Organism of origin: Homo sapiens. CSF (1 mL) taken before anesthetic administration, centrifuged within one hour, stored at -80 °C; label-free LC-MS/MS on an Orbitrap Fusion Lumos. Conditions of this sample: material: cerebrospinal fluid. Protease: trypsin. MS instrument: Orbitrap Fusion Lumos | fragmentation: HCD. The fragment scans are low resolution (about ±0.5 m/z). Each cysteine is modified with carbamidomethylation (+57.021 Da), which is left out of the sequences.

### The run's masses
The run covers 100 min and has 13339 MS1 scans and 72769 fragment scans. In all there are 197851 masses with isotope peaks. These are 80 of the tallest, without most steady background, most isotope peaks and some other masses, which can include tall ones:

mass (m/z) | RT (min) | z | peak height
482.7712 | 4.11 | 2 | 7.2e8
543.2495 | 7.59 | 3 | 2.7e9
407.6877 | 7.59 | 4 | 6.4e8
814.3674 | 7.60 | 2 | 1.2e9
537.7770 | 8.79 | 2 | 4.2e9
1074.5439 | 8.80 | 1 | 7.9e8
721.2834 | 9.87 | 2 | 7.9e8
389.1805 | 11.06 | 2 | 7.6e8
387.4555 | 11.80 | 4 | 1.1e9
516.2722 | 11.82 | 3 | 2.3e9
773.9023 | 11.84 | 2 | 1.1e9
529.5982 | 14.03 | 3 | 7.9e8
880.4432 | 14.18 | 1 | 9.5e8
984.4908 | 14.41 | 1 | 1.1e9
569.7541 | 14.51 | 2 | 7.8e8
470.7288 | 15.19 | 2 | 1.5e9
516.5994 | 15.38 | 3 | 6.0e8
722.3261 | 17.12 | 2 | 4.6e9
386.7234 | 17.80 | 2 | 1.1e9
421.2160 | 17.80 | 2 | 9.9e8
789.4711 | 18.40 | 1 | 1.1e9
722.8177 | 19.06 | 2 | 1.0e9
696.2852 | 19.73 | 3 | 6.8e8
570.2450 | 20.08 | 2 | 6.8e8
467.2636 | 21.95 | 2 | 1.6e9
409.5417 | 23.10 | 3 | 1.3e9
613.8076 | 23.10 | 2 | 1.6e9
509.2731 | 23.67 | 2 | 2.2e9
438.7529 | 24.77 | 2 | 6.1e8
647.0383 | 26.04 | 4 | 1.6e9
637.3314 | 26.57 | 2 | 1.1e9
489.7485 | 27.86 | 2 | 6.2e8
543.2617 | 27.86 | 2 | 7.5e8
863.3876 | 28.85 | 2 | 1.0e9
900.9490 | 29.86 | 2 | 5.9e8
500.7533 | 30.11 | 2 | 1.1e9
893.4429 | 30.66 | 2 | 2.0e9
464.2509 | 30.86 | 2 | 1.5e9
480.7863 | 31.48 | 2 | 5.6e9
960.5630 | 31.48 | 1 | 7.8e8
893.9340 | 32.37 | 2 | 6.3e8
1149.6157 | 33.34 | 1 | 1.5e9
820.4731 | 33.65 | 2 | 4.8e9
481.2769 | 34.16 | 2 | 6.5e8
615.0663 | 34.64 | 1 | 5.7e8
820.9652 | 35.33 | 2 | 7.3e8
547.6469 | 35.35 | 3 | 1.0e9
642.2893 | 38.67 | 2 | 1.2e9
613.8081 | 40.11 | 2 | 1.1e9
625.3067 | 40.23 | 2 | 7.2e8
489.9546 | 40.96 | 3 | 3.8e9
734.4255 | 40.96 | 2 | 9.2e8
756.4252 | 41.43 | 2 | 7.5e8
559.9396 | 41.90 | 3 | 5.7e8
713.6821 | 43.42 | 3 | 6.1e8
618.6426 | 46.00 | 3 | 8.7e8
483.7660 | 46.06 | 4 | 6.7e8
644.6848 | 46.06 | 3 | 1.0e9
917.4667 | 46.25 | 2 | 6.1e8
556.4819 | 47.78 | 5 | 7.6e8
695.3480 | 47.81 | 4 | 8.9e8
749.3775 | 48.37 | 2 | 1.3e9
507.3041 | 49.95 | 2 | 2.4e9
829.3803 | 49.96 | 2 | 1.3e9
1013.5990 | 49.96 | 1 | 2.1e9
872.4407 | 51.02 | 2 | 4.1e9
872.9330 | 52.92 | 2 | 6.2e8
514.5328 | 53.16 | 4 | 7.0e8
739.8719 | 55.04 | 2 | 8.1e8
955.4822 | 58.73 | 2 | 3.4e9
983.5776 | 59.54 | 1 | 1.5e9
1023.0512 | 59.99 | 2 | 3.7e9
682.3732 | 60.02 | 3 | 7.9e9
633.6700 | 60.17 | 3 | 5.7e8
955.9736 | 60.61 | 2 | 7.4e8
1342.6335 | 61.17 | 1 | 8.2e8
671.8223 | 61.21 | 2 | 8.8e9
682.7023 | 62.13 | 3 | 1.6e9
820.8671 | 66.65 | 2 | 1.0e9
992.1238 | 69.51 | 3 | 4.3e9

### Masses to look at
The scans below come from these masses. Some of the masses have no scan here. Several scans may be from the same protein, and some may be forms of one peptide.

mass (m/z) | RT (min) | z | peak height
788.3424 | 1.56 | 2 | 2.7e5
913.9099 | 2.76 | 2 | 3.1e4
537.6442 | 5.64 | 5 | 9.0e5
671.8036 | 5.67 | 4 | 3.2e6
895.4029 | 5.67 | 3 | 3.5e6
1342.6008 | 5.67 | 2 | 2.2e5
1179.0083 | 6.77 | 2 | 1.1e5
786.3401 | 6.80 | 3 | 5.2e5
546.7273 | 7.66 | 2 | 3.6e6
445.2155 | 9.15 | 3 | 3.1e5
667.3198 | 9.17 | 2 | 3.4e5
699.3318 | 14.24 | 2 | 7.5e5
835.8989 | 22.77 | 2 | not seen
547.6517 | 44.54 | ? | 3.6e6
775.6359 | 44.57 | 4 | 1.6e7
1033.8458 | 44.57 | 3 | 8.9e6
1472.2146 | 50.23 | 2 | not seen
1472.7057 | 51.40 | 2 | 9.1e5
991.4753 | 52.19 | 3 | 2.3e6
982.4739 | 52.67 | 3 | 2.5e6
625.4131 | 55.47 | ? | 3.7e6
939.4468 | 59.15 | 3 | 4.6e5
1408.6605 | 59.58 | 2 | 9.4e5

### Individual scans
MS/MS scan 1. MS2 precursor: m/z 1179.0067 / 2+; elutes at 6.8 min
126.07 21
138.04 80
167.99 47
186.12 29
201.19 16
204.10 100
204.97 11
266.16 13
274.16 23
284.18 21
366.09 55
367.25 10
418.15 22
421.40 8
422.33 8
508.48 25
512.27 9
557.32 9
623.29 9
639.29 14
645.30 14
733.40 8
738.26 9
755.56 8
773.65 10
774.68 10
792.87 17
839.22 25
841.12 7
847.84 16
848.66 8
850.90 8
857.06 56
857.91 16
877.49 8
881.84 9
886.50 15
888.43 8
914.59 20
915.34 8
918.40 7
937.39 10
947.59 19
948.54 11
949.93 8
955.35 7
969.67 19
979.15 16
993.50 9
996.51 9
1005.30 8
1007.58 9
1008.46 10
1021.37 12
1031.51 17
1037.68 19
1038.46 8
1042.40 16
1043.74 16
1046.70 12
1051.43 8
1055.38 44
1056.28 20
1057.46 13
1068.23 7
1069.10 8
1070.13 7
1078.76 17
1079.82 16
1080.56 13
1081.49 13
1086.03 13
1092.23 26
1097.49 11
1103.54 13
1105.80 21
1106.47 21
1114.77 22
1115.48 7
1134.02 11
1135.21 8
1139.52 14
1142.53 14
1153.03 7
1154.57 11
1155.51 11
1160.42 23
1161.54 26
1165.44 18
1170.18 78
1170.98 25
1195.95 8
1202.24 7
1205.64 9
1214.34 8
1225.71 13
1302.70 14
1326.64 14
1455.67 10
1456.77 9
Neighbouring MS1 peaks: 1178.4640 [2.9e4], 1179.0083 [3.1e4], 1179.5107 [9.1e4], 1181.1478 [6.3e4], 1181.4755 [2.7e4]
Peptide matches: {"AEAEEN(+0.98)EKETAVSTEDDSHHK": "high, 98%"}
Assignments:
b2: 201.19
y2-18: 266.16
y2: 284.18
y3: 421.40
y4: 508.48
b5-18: 512.27
y5: 623.29
b6: 645.30
y6: 738.26
y15^2: 857.06
y16^2: 914.59
y17^2: 979.15
b9: 1031.51
y18^2: 1043.74
y9: 1055.38
y9 13C: 1056.28
b10-17: 1115.48
y10: 1154.57
p-18^2: 1170.18
y11: 1225.71
b12: 1302.70
y12: 1326.64
y13: 1455.67
y13 13C: 1456.77

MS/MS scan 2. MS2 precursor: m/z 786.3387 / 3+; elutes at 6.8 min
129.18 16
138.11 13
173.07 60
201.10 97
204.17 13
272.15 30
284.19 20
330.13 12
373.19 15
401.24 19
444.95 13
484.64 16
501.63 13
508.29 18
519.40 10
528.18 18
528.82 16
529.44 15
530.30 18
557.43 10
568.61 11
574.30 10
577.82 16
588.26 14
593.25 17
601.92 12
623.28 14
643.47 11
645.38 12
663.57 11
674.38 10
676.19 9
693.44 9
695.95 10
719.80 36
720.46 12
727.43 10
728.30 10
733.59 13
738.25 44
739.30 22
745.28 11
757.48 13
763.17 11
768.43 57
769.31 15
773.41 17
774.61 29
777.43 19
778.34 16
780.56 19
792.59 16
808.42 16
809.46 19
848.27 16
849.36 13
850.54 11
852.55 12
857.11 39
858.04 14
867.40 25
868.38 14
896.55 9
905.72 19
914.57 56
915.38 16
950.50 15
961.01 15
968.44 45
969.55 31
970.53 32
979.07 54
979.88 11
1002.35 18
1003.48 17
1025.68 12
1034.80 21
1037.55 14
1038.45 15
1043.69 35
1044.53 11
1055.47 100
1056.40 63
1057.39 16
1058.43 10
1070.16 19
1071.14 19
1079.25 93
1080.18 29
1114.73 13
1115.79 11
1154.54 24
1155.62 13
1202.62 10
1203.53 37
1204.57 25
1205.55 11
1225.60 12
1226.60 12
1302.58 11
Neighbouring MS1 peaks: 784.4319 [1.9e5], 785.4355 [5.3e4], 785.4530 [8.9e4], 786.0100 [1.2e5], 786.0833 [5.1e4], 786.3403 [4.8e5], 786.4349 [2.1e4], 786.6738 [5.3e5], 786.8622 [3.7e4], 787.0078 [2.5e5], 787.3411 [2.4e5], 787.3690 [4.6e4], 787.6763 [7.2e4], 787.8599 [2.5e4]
Same neutral mass as scan 1, at another charge and at about the same time. Shared peaks include scan 1's y6, y9, y10, y11, y15^2, y16^2, y17^2 and y18^2.
Peptide matches: {"AEAEEN(+0.98)EKETAVSTEDDSHHK": "high, 98%"}
Assignments:
y1-18: 129.18
a2: 173.07
b2: 201.10
b3: 272.15
y2: 284.19
a4: 373.19
b4: 401.24
y4: 508.29
b5: 530.30
y10^2: 577.82
y5: 623.28
y6: 738.25
y6 13C: 739.30
p-18^3: 780.56
y14^2: 792.59
y15^2: 857.11
y7: 867.40
y7 13C: 868.38
y16^2: 914.57
y8: 968.44
y8 13C: 969.55
y17^2: 979.07
b19^2 or y9-18: 1037.55
y9-17: 1038.45
y18^2: 1043.69
y9: 1055.47
y9 13C: 1056.40
y19^2: 1079.25
y10: 1154.54
y10 13C: 1155.62
b11: 1203.53
b11 13C: 1204.57
y11: 1225.60
y11 13C: 1226.60
b12: 1302.58

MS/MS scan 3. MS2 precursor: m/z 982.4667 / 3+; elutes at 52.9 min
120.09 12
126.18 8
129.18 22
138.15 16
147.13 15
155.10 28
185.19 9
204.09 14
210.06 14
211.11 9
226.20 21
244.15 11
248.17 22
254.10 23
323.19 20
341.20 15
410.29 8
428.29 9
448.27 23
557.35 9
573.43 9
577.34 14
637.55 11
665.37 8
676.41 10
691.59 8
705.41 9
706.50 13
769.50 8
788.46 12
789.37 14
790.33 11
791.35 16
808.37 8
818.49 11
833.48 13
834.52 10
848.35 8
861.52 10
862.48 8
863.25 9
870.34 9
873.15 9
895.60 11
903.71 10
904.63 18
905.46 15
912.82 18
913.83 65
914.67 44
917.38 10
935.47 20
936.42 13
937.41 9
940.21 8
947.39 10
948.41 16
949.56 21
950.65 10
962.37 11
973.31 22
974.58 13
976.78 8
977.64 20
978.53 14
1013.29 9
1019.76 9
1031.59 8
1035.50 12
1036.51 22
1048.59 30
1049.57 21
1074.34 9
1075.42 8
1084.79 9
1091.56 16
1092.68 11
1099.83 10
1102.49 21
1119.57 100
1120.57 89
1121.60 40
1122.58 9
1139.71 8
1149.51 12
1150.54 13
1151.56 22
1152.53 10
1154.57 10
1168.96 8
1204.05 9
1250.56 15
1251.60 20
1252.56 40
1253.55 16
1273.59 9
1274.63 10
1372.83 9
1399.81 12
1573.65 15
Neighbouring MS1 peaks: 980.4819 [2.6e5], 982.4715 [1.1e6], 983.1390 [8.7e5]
Peptide matches: {"KLSENTDFLAPGVSSFTDSN(+0.98)QQ(+0.98)ESITK": "very low, 35%", "KLSENTDFLAPGVSSFTDSN(+0.98)Q(+0.98)QESITK": "very low, 30%", "KLSENTDFLAPGVSSFTDSNQ(+0.98)Q(+0.98)ESITK": "very low, 20%"}
Too few site-determining ions to place the modification firmly.
Assignments (top candidate):
imm. F: 120.09
y1: 147.13
y2: 248.17
y4: 448.27
y5: 577.34
b12^2: 637.55
y6: 706.50
b7: 788.46
y17^2: 913.83
b8: 935.47
b8 13C: 936.42
y8 or y18^2: 949.56
p-18^3: 976.78
b9-17: 1031.59
y9: 1036.51
b9: 1048.59
b9 13C: 1049.57
a10: 1091.56
b10: 1119.57
y10: 1151.56
y10 13C: 1152.53
y11: 1252.56
y11 13C: 1253.55
b12: 1273.59
b13: 1372.83
y14: 1573.65

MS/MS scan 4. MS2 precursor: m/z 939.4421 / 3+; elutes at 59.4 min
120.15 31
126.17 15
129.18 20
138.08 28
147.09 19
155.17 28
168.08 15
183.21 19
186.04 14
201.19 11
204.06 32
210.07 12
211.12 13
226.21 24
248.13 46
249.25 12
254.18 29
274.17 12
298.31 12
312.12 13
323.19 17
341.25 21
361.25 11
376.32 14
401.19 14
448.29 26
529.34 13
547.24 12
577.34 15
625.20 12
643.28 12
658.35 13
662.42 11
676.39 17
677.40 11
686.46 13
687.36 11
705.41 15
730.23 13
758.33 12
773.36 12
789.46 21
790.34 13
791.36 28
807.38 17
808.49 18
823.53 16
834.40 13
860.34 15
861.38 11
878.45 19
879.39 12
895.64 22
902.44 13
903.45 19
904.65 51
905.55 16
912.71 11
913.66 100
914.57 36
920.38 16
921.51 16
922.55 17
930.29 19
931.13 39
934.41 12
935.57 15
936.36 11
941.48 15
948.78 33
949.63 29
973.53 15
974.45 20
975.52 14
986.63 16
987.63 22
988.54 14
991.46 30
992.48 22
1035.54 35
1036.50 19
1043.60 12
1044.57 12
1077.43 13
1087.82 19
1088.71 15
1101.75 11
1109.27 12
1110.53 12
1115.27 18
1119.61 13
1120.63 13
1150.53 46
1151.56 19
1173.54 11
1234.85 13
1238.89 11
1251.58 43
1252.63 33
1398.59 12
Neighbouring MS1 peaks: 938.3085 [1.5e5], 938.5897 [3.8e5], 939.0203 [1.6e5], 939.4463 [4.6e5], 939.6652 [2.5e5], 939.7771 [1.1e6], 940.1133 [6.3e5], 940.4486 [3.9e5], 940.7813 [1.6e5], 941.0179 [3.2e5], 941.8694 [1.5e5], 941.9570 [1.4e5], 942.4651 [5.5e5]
Peptide matches: {"LSENTDFLAPGVSSFTDSNQ(+0.98)QESITK": "fairly high, 90%", "LSENTDFLAPGVSSFTDSN(+0.98)QQESITK": "very low, 10%"}
Too few site-determining ions to place the modification firmly.
Assignments (top candidate):
imm. F: 120.15
y1: 147.09
b2: 201.19
y2: 248.13
b3-18: 312.12
y3: 361.25
y4: 448.29
y5: 577.34
b6-17: 643.28
y6: 705.41
b7: 807.38
y7: 834.40
b8-18: 902.44
b8-17: 903.45
y17-18^2: 904.65
y17^2: 913.66
b8: 920.38
y18^2: 948.78
b9-17: 974.45
b9-17 13C: 975.52
b9: 991.46
b9 13C: 992.48
y9: 1035.54
y9 13C: 1036.50
y10: 1150.53
y10 13C: 1151.56
y11: 1251.58
y11 13C: 1252.63
y12: 1398.59

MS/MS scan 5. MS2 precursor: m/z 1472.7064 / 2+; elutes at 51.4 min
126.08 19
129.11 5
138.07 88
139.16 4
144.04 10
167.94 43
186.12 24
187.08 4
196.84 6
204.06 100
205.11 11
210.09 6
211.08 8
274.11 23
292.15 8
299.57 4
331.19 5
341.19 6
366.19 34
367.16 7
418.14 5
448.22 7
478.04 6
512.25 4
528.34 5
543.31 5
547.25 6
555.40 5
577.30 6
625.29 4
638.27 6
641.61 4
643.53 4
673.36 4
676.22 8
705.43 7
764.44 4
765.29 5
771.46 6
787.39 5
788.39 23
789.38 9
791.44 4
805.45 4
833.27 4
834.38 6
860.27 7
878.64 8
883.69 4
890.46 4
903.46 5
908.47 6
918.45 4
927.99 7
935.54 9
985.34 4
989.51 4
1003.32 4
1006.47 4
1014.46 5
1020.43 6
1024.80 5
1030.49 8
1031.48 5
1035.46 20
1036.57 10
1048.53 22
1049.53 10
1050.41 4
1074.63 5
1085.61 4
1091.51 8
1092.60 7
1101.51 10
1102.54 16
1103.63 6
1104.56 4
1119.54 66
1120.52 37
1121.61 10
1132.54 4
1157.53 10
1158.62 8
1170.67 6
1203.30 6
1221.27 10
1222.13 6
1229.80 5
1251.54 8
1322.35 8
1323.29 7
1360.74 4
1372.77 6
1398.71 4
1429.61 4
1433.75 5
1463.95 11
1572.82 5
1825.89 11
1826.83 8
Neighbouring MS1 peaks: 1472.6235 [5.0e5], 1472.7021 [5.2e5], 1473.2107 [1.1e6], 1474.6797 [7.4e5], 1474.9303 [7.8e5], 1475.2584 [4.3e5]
Compared with scan 4, this peptide measures about 128.09 Da heavier. Recurring here: that scan's y4, y5, y6, y7, y9, y11 and y12. Moved by the same mass: that scan's b7 to 935.54 (b8 here), b8 to 1048.53 (b9 here), b9 to 1119.54 (b10 here).
Peptide matches: {"KLSENTDFLAPGVSSFTDSNQ(+0.98)QESITK": "fairly high, 85%", "KLSENTDFLAPGVSSFTDSN(+0.98)QQESITK": "very low, 10%"}
Too few site-determining ions to place the modification firmly.
Assignments (top candidate):
y1-18: 129.11
y4: 448.22
b5-17: 555.40
y5: 577.30
b6: 673.36
y6: 705.43
b7-17: 771.46
b7: 788.39
b7 13C: 789.38
y7: 834.38
b8-17: 918.45
b8: 935.54
b9-18: 1030.49
y9: 1035.46
y9 13C: 1036.57
b9: 1048.53
b9 13C: 1049.53
a10: 1091.51
b10-18: 1101.51
b10-17: 1102.54
b10-17 13C: 1103.63
b10: 1119.54
b10 13C: 1120.52
y10-18: 1132.54
y11: 1251.54
b13: 1372.77
y12: 1398.71
p-18^2: 1463.95
y14: 1572.82
y17: 1825.89
y17 13C: 1826.83

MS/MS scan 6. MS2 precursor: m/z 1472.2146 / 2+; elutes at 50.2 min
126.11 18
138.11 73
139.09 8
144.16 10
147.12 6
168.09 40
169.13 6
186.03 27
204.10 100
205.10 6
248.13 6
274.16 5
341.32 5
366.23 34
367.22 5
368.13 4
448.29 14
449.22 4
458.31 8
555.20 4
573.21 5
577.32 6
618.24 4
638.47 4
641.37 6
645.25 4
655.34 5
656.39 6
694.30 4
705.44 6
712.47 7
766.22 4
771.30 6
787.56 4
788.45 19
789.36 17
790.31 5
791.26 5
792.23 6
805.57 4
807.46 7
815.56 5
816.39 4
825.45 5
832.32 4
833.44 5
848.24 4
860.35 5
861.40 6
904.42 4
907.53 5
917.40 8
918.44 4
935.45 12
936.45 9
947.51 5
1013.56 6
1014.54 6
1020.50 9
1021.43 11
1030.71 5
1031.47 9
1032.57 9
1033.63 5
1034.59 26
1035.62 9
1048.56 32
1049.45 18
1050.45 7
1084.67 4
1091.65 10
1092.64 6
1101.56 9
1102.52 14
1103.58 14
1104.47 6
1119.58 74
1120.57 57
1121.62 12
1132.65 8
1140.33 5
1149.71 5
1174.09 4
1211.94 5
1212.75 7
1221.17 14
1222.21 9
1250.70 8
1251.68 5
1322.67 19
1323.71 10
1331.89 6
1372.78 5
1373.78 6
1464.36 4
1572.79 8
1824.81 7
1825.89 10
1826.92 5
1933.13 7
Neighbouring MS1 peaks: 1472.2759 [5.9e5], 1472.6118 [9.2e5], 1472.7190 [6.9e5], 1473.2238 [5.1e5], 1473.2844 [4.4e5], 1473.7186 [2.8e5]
Compared with scan 5, the neutral mass is about 0.98 Da lighter. The peaks in common include scan 5's b7, b8, b9, b10, b13, y4, y5 and y6.
Peptide matches: {"KLSENTDFLAPGVSSFTDSNQQESITK": "high, 99%"}
Assignments:
y1: 147.12
y2: 248.13
y4: 448.29
y4 13C: 449.22
b4: 458.31
b5-17: 555.20
y5: 577.32
b6-18: 655.34
b6-17: 656.39
y6: 705.44
b7-17: 771.30
b7: 788.45
y7: 833.44
a8: 907.53
b8-18: 917.40
b8: 935.45
b8 13C: 936.45
y8: 947.51
a9: 1020.50
b9-17: 1031.47
y9: 1034.59
y9 13C: 1035.62
b9: 1048.56
b9 13C: 1049.45
a10: 1091.65
b10-18: 1101.56
b10-17: 1102.52
b10: 1119.58
b10 13C: 1120.57
y11: 1250.70
y11 13C: 1251.68
b13: 1372.78
y17: 1824.81

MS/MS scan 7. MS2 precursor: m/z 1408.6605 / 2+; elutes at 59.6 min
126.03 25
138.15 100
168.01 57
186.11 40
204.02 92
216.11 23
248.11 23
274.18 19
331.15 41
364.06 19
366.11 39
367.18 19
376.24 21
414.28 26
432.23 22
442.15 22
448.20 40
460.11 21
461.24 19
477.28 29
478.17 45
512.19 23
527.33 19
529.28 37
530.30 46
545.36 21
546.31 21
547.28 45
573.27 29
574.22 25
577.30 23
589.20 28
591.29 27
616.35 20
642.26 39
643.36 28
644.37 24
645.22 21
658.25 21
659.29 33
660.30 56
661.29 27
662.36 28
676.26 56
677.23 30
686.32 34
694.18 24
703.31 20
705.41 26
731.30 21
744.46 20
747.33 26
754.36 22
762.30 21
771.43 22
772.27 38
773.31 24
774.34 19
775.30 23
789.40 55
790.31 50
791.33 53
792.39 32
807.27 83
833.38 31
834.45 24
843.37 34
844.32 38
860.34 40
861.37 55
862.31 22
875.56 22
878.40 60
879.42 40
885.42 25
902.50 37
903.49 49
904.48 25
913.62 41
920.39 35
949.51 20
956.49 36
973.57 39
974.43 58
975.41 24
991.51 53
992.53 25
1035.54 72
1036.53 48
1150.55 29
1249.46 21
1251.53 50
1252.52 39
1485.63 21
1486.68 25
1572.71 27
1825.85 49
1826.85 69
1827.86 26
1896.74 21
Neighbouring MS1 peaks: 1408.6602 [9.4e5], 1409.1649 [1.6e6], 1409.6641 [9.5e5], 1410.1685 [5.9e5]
Same neutral mass as scan 4, in a different charge state and at about the same time. A modification may sit on another residue here, which would move the fragments between the two sites. Shared peaks include scan 4's y2, y4, y5, y6, y9, y10, y11 and y17^2.
Peptide matches: {"LSENTDFLAPGVSSFTDSN(+0.98)QQESITK": "low, 50%", "LSENTDFLAPGVSSFTDSNQ(+0.98)QESITK": "low, 45%"}
Too few site-determining ions to place the modification firmly.
Assignments (top candidate):
y2: 248.11
y4: 448.20
b5-18: 527.33
b5: 545.36
y5: 577.30
b6-18: 642.26
b6: 660.30
b6 13C: 661.29
y6: 705.41
b7-18: 789.40
b7: 807.27
y7: 833.38
b8-18: 902.50
b8-17: 903.49
b8-17 13C: 904.48
y17^2: 913.62
b8: 920.39
b9-17: 974.43
b9-17 13C: 975.41
b9: 991.51
b9 13C: 992.53
y9: 1035.54
y9 13C: 1036.53
y10: 1150.55
y11: 1251.53
y11 13C: 1252.52
y13: 1485.63
y14: 1572.71
y17: 1825.85
y18: 1896.74

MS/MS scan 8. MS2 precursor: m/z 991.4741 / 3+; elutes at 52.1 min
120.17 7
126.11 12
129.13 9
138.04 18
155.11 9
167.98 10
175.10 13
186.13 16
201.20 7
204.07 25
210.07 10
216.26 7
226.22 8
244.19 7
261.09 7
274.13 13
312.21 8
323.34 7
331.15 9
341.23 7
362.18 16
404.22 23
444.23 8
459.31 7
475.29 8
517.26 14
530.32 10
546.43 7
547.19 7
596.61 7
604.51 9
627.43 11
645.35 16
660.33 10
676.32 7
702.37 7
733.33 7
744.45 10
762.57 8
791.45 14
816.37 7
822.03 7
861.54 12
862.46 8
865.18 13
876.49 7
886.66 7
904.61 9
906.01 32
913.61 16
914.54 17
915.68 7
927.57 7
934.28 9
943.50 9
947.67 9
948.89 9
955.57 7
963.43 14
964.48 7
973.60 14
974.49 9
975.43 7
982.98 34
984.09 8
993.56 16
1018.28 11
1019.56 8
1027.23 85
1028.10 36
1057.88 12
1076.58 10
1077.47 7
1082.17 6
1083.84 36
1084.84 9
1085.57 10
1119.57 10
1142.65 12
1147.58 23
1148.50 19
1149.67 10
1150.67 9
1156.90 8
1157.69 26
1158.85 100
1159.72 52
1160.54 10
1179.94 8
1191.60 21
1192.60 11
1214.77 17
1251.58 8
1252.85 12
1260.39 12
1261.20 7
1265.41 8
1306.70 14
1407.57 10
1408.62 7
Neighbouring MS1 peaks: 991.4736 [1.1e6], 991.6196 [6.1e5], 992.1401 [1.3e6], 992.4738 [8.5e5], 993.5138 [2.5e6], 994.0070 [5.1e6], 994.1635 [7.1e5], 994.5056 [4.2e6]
Peptide matches: {"LSENTDFLAPGVSSFTDSNQ(+0.98)QESITKR": "low, 50%", "LSENTDFLAPGVSSFTDSNQQ(+0.98)ESITKR": "very low, 25%", "LSENTDFLAPGVSSFTDSN(+0.98)QQESITKR": "very low, 20%"}
Too few site-determining ions to place the modification firmly.
Assignments (top candidate):
imm. F: 120.17
y1: 175.10
b2: 201.20
b3-18: 312.21
y3: 404.22
b4: 444.23
y4: 517.26
y5: 604.51
b6: 660.33
y6: 733.33
y7: 861.54
y7 13C: 862.46
y15^2: 865.18
y16^2: 914.54
a9: 963.43
b9-18 or y8-17: 973.60
y19^2: 1027.23
y20^2: 1083.84
y10: 1191.60
y10 13C: 1192.60
y22^2: 1214.77
y23^2: 1265.41
y11: 1306.70
y12: 1407.57
y12 13C: 1408.62

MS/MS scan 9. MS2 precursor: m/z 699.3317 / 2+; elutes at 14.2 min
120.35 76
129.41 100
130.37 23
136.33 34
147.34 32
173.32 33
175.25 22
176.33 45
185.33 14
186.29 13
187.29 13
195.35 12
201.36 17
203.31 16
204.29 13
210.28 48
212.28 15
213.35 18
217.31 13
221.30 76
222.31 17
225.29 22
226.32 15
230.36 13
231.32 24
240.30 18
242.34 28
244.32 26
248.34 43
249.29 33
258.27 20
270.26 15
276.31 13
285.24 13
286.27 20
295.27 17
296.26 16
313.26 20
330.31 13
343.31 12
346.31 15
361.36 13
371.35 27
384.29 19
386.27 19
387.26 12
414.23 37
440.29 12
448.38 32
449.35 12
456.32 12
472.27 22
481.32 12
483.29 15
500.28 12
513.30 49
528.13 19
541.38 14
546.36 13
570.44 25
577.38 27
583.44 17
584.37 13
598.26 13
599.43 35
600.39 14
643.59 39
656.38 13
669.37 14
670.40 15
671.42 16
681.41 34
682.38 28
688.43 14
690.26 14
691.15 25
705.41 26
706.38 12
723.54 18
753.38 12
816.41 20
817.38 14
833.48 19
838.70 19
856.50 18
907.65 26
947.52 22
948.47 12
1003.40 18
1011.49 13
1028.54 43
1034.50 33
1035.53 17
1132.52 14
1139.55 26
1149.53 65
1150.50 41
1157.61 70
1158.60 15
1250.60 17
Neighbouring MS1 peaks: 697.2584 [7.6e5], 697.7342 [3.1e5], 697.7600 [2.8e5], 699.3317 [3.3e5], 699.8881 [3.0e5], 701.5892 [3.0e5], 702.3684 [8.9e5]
Against scan 6, the neutral mass is about 1545.77 Da lighter. Recurring here: scan 6's y2, y4, y5, y6, y7, y8, y9 and y11.
Peptide matches: {"FTDSNQQESITK": "high, 99%"}
Assignments:
y1: 147.34
a2: 221.30
b2-18 or y2-17: 231.32
y2: 248.34
y3-18: 343.31
b3-18: 346.31
y3: 361.36
y4: 448.38
y4 13C: 449.35
y5: 577.38
y6-17: 688.43
p-18^2: 690.26
y6: 705.41
y6 13C: 706.38
y7: 833.48
y8: 947.52
y8 13C: 948.47
y9: 1034.50
y9 13C: 1035.53
b10-18 or y10-17: 1132.52
y10: 1149.53
y11: 1250.60

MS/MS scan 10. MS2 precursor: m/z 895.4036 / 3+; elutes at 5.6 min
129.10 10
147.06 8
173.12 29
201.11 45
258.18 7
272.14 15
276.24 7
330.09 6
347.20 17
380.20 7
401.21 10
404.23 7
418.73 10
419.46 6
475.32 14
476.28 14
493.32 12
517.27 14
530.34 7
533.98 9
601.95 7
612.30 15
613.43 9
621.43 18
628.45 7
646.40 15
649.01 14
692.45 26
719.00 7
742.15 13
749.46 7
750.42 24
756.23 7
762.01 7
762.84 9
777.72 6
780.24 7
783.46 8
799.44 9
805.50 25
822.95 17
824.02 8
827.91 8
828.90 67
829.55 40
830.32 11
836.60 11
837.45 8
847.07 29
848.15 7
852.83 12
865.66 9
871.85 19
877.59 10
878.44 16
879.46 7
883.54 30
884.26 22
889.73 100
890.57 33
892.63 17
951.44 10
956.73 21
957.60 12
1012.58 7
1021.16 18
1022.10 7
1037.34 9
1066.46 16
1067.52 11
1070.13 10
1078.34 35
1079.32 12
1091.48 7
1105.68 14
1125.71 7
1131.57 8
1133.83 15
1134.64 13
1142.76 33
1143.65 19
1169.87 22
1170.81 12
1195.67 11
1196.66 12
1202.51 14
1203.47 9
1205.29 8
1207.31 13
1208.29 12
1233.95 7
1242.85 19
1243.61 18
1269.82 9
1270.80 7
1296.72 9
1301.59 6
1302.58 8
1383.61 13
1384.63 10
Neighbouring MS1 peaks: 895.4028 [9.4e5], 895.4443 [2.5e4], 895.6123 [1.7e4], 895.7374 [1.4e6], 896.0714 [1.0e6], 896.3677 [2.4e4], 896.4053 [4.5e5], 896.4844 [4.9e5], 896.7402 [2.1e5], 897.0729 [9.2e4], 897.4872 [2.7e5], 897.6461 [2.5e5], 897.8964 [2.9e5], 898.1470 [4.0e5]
Compared with scan 1, the neutral mass is about 327.19 Da heavier. The peaks in common include scan 1's b2. Shifted by that mass, divided by the ion's charge: scan 1's y15^2 to 1021.16 (y18^2 here), y16^2 to 1078.34 (y19^2 here), y17^2 to 1142.76 (y20^2 here), y18^2 to 1207.31 (y21^2 here).
Peptide matches: {"AEAEENEKETAVSTEDDSHHKAEK": "high, 99%"}
Assignments:
y1-18: 129.10
y1: 147.06
a2: 173.12
b2: 201.11
y2-18: 258.18
b3: 272.14
y2: 276.24
y3-17: 330.09
y3: 347.20
b4: 401.21
y7^2: 418.73
y4: 475.32
y8^2: 476.28
b5: 530.34
y9^2: 533.98
b11^2: 601.95
y5: 612.30
y11^2: 649.01
y12^2: 692.45
y13^2: 742.15
y6: 749.46
y14^2: 777.72
y15^2: 827.91
y22^3: 828.90
y7: 836.60
y7 13C: 837.45
y23^3: 871.85
p-18^3: 889.73
y16^2: 892.63
y8: 951.44
y17^2: 956.73
y18^2: 1021.16
b19^2: 1037.34
y9: 1066.46
y9 13C: 1067.52
y19^2: 1078.34
b20^2: 1105.68
b10: 1131.57
y20^2: 1142.76
b21^2: 1169.87
y10: 1195.67
b11: 1202.51
b11 13C: 1203.47
b22^2: 1205.29
y21^2: 1207.31
y22^2: 1242.85
b23^2: 1269.82
y11: 1296.72
b12: 1301.59
y12: 1383.61
y12 13C: 1384.63

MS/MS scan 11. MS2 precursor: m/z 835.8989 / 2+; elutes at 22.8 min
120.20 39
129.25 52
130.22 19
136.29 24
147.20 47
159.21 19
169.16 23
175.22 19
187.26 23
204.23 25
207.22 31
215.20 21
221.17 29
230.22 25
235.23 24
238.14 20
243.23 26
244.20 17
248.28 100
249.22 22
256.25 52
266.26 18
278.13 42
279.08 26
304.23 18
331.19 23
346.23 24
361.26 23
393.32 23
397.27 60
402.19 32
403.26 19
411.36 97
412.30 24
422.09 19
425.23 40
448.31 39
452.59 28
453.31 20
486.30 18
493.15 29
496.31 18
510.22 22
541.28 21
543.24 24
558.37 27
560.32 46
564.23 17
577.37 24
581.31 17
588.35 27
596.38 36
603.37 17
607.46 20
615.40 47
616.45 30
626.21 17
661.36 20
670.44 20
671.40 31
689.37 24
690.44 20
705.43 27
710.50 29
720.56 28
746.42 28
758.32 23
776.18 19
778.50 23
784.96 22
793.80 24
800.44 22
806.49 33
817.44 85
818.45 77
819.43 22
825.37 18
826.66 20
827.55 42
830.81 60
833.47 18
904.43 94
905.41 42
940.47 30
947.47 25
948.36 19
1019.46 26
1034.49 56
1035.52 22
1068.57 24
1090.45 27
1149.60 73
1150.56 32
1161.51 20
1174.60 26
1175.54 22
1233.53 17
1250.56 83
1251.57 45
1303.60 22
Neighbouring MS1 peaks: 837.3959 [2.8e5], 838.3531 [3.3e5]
Relative to scan 9, this peptide measures about 273.13 Da heavier. Recurring here: scan 9's y4, y5, y6, y7, y8, y9, y10 and y11.
Peptide matches: {"VSSFTDSNQQESITK": "high, 99%"}
Assignments:
imm. F: 120.20
y1-18: 129.25
y1: 147.20
a2: 159.21
b2-18: 169.16
b2: 187.26
y2-18: 230.22
y2: 248.28
b3-18: 256.25
y3: 361.26
a4: 393.32
y4: 448.31
y5: 577.37
y6: 705.43
y7: 833.47
y8: 947.47
y9: 1034.49
y9 13C: 1035.52
y10: 1149.60
y10 13C: 1150.56
y11: 1250.56
y11 13C: 1251.57

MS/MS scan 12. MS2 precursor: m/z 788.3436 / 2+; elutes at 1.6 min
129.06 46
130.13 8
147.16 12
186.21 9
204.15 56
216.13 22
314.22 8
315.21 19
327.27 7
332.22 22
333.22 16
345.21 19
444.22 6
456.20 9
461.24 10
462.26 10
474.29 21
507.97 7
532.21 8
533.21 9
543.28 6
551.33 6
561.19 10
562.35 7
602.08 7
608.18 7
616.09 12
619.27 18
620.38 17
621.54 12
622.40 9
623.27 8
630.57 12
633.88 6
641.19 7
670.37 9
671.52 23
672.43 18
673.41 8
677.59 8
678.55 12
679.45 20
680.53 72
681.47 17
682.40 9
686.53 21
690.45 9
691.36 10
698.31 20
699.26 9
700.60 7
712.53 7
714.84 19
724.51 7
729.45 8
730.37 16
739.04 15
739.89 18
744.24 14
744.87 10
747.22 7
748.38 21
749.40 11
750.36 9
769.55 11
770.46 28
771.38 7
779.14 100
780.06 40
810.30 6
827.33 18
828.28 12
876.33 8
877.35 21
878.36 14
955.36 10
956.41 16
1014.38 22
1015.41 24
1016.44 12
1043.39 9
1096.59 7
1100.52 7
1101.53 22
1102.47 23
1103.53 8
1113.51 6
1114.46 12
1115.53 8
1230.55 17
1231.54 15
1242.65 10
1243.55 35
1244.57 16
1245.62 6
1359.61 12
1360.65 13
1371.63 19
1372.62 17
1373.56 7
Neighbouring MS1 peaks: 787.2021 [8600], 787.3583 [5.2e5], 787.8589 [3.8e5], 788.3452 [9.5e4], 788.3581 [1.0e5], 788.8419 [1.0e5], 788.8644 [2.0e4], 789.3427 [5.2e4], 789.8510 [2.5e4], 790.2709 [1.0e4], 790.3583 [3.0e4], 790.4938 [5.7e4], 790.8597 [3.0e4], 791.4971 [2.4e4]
Peptide matches: {"SKEESHEQ(+0.98)SAEQGK via the M+1 peak": "medium, 65%", "SKEESHEQ(+0.98)SAEQ(+0.98)GK": "very low, 20%"}
The extra dalton could be deamidation or an isotope peak.
Assignments (top candidate):
y1-18: 129.06
y1: 147.16
y2-18: 186.21
y2: 204.15
b2: 216.13
y3-18: 314.22
y3-17: 315.21
b3-18: 327.27
y3: 332.22
b3: 345.21
y4-17: 444.22
b4-18: 456.20
y4: 461.24
b4: 474.29
y9^2: 507.97
y5: 532.21
a5: 533.21
b5-18: 543.28
y10^2: 551.33
b5: 561.19
y6: 619.27
a6: 670.37
y12^2: 680.53
b6: 698.31
b6 13C: 699.26
y7-18: 730.37
y7: 748.38
y7 13C: 749.40
p-18^2: 779.14
b7-17: 810.30
b7: 827.33
y8: 877.35
y8 13C: 878.36
b8: 956.41
y9: 1014.38
a9: 1015.41
b9: 1043.39
b10-18: 1096.59
y10: 1101.53
b10: 1114.46
b10 13C: 1115.53
y11: 1230.55
y11 13C: 1231.54
b11: 1243.55
b11 13C: 1244.57
y12: 1359.61
y12 13C: 1360.65
b12: 1371.63
b12 13C: 1372.62

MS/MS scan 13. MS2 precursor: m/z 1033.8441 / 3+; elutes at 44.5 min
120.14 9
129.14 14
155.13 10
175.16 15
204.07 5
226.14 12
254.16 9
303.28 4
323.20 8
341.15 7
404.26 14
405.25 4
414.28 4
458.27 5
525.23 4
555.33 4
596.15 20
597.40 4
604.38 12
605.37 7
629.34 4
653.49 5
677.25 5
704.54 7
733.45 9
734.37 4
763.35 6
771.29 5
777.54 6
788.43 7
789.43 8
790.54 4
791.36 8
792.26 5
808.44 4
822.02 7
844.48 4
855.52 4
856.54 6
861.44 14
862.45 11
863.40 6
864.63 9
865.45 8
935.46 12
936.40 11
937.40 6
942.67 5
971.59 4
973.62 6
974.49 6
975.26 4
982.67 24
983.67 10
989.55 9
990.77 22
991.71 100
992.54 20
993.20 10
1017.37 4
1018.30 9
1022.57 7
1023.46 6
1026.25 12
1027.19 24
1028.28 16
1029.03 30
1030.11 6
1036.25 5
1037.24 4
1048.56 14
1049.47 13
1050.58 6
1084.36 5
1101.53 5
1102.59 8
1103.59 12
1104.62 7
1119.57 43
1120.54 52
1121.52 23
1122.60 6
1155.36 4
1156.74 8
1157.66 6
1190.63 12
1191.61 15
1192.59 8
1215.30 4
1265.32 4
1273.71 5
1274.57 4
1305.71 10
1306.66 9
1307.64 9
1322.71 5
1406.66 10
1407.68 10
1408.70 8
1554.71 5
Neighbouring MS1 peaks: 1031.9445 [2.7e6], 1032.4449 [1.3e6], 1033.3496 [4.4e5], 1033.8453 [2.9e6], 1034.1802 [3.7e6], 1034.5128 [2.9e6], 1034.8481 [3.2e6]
Against scan 6, the neutral mass is about 156.10 Da heavier. Recurring here: that scan's b4, b7, b8, b9 and b10. Shifted by that mass: that scan's y1 to 303.28 (y2 here), y2 to 404.26 (y3 here), y4 to 604.38 (y5 here), y5 to 733.45 (y6 here), y6 to 861.44 (y7 here).
Peptide matches: {"KLSENTDFLAPGVSSFTDSNQQESITKR": "high, 99%"}
Assignments:
imm. F: 120.14
y1: 175.16
y2: 303.28
y3: 404.26
y3 13C: 405.25
b4: 458.27
b5-17: 555.33
y5: 604.38
y11^2: 653.49
y6: 733.45
y6 13C: 734.37
y13^2: 777.54
b7: 788.43
y7-17: 844.48
y7: 861.44
y15^2: 864.63
b8: 935.46
y17^2: 942.67
y8-18: 971.59
y8: 989.55
b9: 1048.56
b10-18: 1101.53
b10-17: 1102.59
y9: 1103.59
y9 13C: 1104.62
b10: 1119.57
y21^2: 1156.74
y10: 1190.63
b12: 1273.71
b12 13C: 1274.57
y11: 1305.71
y11 13C: 1306.66
y12: 1406.66
y12 13C: 1407.68

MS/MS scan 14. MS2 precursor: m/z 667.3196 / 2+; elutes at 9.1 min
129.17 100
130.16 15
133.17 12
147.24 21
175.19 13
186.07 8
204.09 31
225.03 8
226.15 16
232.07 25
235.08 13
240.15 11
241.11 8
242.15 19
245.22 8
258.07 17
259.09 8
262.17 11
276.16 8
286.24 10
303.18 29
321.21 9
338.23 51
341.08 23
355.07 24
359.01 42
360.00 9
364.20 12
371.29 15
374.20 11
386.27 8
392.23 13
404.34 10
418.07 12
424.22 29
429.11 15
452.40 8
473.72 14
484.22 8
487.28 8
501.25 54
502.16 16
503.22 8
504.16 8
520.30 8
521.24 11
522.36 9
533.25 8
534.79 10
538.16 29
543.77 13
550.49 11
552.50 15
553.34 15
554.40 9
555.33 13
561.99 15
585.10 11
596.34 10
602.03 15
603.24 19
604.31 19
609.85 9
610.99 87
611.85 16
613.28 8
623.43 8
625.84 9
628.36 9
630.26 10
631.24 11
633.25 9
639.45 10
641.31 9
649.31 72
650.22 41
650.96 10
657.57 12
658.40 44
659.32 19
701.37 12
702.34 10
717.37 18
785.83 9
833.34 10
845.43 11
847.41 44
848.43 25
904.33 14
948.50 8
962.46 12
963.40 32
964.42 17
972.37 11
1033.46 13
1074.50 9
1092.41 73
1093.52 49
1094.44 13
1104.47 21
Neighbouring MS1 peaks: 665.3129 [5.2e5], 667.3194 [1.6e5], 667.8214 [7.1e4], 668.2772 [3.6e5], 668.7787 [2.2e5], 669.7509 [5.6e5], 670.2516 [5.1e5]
Peptide matches: {"IKEDMSEPQEK": "high, 99%"}
Assignments:
y1-18: 129.17
y1: 147.24
b2: 242.15
y2: 276.16
y6^2: 359.01
b3: 371.29
y3-18: 386.27
y3: 404.34
y4-17: 484.22
y4: 501.25
y4 13C: 502.16
y10^2: 610.99
y5-17: 613.28
y5: 630.26
p-18^2: 658.40
y6: 717.37
b7: 833.34
y8: 963.40
y8 13C: 964.42
y9: 1092.41
y9 13C: 1093.52

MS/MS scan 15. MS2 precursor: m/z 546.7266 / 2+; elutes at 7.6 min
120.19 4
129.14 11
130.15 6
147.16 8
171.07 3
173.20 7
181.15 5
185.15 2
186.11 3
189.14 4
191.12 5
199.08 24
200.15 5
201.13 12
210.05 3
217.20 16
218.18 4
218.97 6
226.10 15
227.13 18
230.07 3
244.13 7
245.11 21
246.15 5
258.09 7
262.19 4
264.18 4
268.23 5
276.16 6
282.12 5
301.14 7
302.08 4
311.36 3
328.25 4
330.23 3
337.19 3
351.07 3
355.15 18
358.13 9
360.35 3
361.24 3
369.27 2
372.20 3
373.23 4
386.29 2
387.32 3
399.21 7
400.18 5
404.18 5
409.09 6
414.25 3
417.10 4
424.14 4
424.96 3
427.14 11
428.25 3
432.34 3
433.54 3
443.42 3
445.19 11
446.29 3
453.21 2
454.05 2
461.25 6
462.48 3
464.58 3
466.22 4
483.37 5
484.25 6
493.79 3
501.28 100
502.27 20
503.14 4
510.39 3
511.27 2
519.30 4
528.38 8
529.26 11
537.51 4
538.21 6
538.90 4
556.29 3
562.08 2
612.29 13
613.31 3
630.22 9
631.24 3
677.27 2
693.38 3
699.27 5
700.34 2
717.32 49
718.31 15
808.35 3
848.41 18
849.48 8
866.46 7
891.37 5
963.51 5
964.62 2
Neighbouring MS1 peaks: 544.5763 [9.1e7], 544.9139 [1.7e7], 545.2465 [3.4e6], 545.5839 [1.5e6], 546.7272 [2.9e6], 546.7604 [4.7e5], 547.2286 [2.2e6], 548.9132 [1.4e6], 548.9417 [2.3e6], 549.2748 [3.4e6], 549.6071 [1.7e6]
Relative to scan 14, this peptide measures about 241.19 Da lighter. Recurring here: that scan's y1, y2, y3, y4, y5, y6 and y8.
Peptide matches: {"EDMSEPQEK": "fairly high, 90%"}
Assignments:
y1-18: 129.14
y1: 147.16
a2: 217.20
b2-18: 227.13
b2: 245.11
y2: 276.16
b3-18: 358.13
y3: 404.18
b4-18: 445.19
b4-18 13C: 446.29
y4-17: 484.25
y4: 501.28
y4 13C: 502.27
y5-18: 612.29
y5: 630.22
y5 13C: 631.24
y6: 717.32
y6 13C: 718.31
y7: 848.41
y7 13C: 849.48
y8: 963.51
y8 13C: 964.62

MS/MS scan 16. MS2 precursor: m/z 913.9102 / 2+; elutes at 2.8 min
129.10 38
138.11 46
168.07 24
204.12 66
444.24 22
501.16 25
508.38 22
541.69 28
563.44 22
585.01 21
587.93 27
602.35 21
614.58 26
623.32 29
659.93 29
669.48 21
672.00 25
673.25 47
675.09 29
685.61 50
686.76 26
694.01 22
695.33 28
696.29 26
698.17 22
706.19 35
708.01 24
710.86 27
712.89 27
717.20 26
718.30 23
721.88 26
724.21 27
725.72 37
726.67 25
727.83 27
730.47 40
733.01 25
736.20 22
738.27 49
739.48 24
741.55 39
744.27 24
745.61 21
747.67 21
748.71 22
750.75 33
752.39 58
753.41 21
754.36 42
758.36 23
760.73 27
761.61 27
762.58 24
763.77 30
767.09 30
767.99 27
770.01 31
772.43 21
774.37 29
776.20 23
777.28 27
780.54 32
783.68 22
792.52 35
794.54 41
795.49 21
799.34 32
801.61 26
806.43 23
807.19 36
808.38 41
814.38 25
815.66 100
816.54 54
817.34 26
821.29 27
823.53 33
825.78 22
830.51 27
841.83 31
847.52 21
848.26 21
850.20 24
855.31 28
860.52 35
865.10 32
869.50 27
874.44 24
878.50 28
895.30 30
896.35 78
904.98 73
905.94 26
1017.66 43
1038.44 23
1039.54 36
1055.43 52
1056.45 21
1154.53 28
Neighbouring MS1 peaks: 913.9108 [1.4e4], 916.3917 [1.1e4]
Against scan 2, this peptide measures about 530.19 Da lighter. Recurring here: that scan's y4, y5, y6, y9, y10 and y14^2. Moved by the same mass: that scan's b11 to 673.25 (b6 here), b12 to 772.43 (b7 here).
Peptide matches: {"NEKETAVSTEDDSHHK": "high, 99%"}
Assignments:
y1-18: 129.10
b4: 501.16
y4: 508.38
b5: 602.35
y5: 623.32
b6: 673.25
y6: 738.27
a7: 744.27
b7-18: 754.36
b7: 772.43
y14^2: 792.52
p-18^2: 904.98
y9: 1055.43
y9 13C: 1056.45
y10: 1154.53

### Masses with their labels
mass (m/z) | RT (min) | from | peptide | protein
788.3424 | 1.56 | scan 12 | SKEESHEQ(+0.98)SAEQGK via the M+1 peak (uncertain) | SPARCL1, if the peptide is right
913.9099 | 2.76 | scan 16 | NEKETAVSTEDDSHHK | SPARCL1
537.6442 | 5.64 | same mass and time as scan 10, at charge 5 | AEAEENEKETAVSTEDDSHHKAEK | SPARCL1
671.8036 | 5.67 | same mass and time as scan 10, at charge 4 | AEAEENEKETAVSTEDDSHHKAEK | SPARCL1
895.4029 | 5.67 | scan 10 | AEAEENEKETAVSTEDDSHHKAEK | SPARCL1
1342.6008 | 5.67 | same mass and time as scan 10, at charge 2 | AEAEENEKETAVSTEDDSHHKAEK | SPARCL1
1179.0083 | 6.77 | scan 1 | AEAEEN(+0.98)EKETAVSTEDDSHHK | SPARCL1
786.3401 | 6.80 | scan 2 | AEAEEN(+0.98)EKETAVSTEDDSHHK | SPARCL1
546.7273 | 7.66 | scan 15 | EDMSEPQEK | SPARCL1
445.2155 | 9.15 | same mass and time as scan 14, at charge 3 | IKEDMSEPQEK | SPARCL1
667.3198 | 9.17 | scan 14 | IKEDMSEPQEK | SPARCL1
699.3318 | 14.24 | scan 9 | FTDSNQQESITK | SPARCL1
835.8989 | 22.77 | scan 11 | VSSFTDSNQQESITK | SPARCL1
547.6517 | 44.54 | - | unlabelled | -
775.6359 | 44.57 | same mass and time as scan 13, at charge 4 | KLSENTDFLAPGVSSFTDSNQQESITKR | SPARCL1
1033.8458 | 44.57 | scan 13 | KLSENTDFLAPGVSSFTDSNQQESITKR | SPARCL1
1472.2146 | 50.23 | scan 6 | KLSENTDFLAPGVSSFTDSNQQESITK | SPARCL1
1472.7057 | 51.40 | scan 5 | KLSENTDFLAPGVSSFTDSNQ(+0.98)QESITK (site uncertain) | SPARCL1
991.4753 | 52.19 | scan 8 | LSENTDFLAPGVSSFTDSNQ(+0.98)QESITKR (site uncertain) | SPARCL1
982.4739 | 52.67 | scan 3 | KLSENTDFLAPGVSSFTDSN(+0.98)QQ(+0.98)ESITK (site uncertain) | SPARCL1
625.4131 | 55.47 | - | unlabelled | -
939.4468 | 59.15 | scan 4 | LSENTDFLAPGVSSFTDSNQ(+0.98)QESITK (site uncertain) | SPARCL1
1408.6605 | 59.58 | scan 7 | LSENTDFLAPGVSSFTDSN(+0.98)QQESITK (site uncertain) | SPARCL1

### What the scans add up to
- Scans 1, 2, 3, 4, 5, 6, 7, 8, 9, 10, 11, 13, 14, 15 and 16: 11 peptides of SPARC-like protein 1 (SPARCL1, Q14515). These scans cover residues 47-70 and 122-160 of its 664 residues. Scan 12 may belong here too.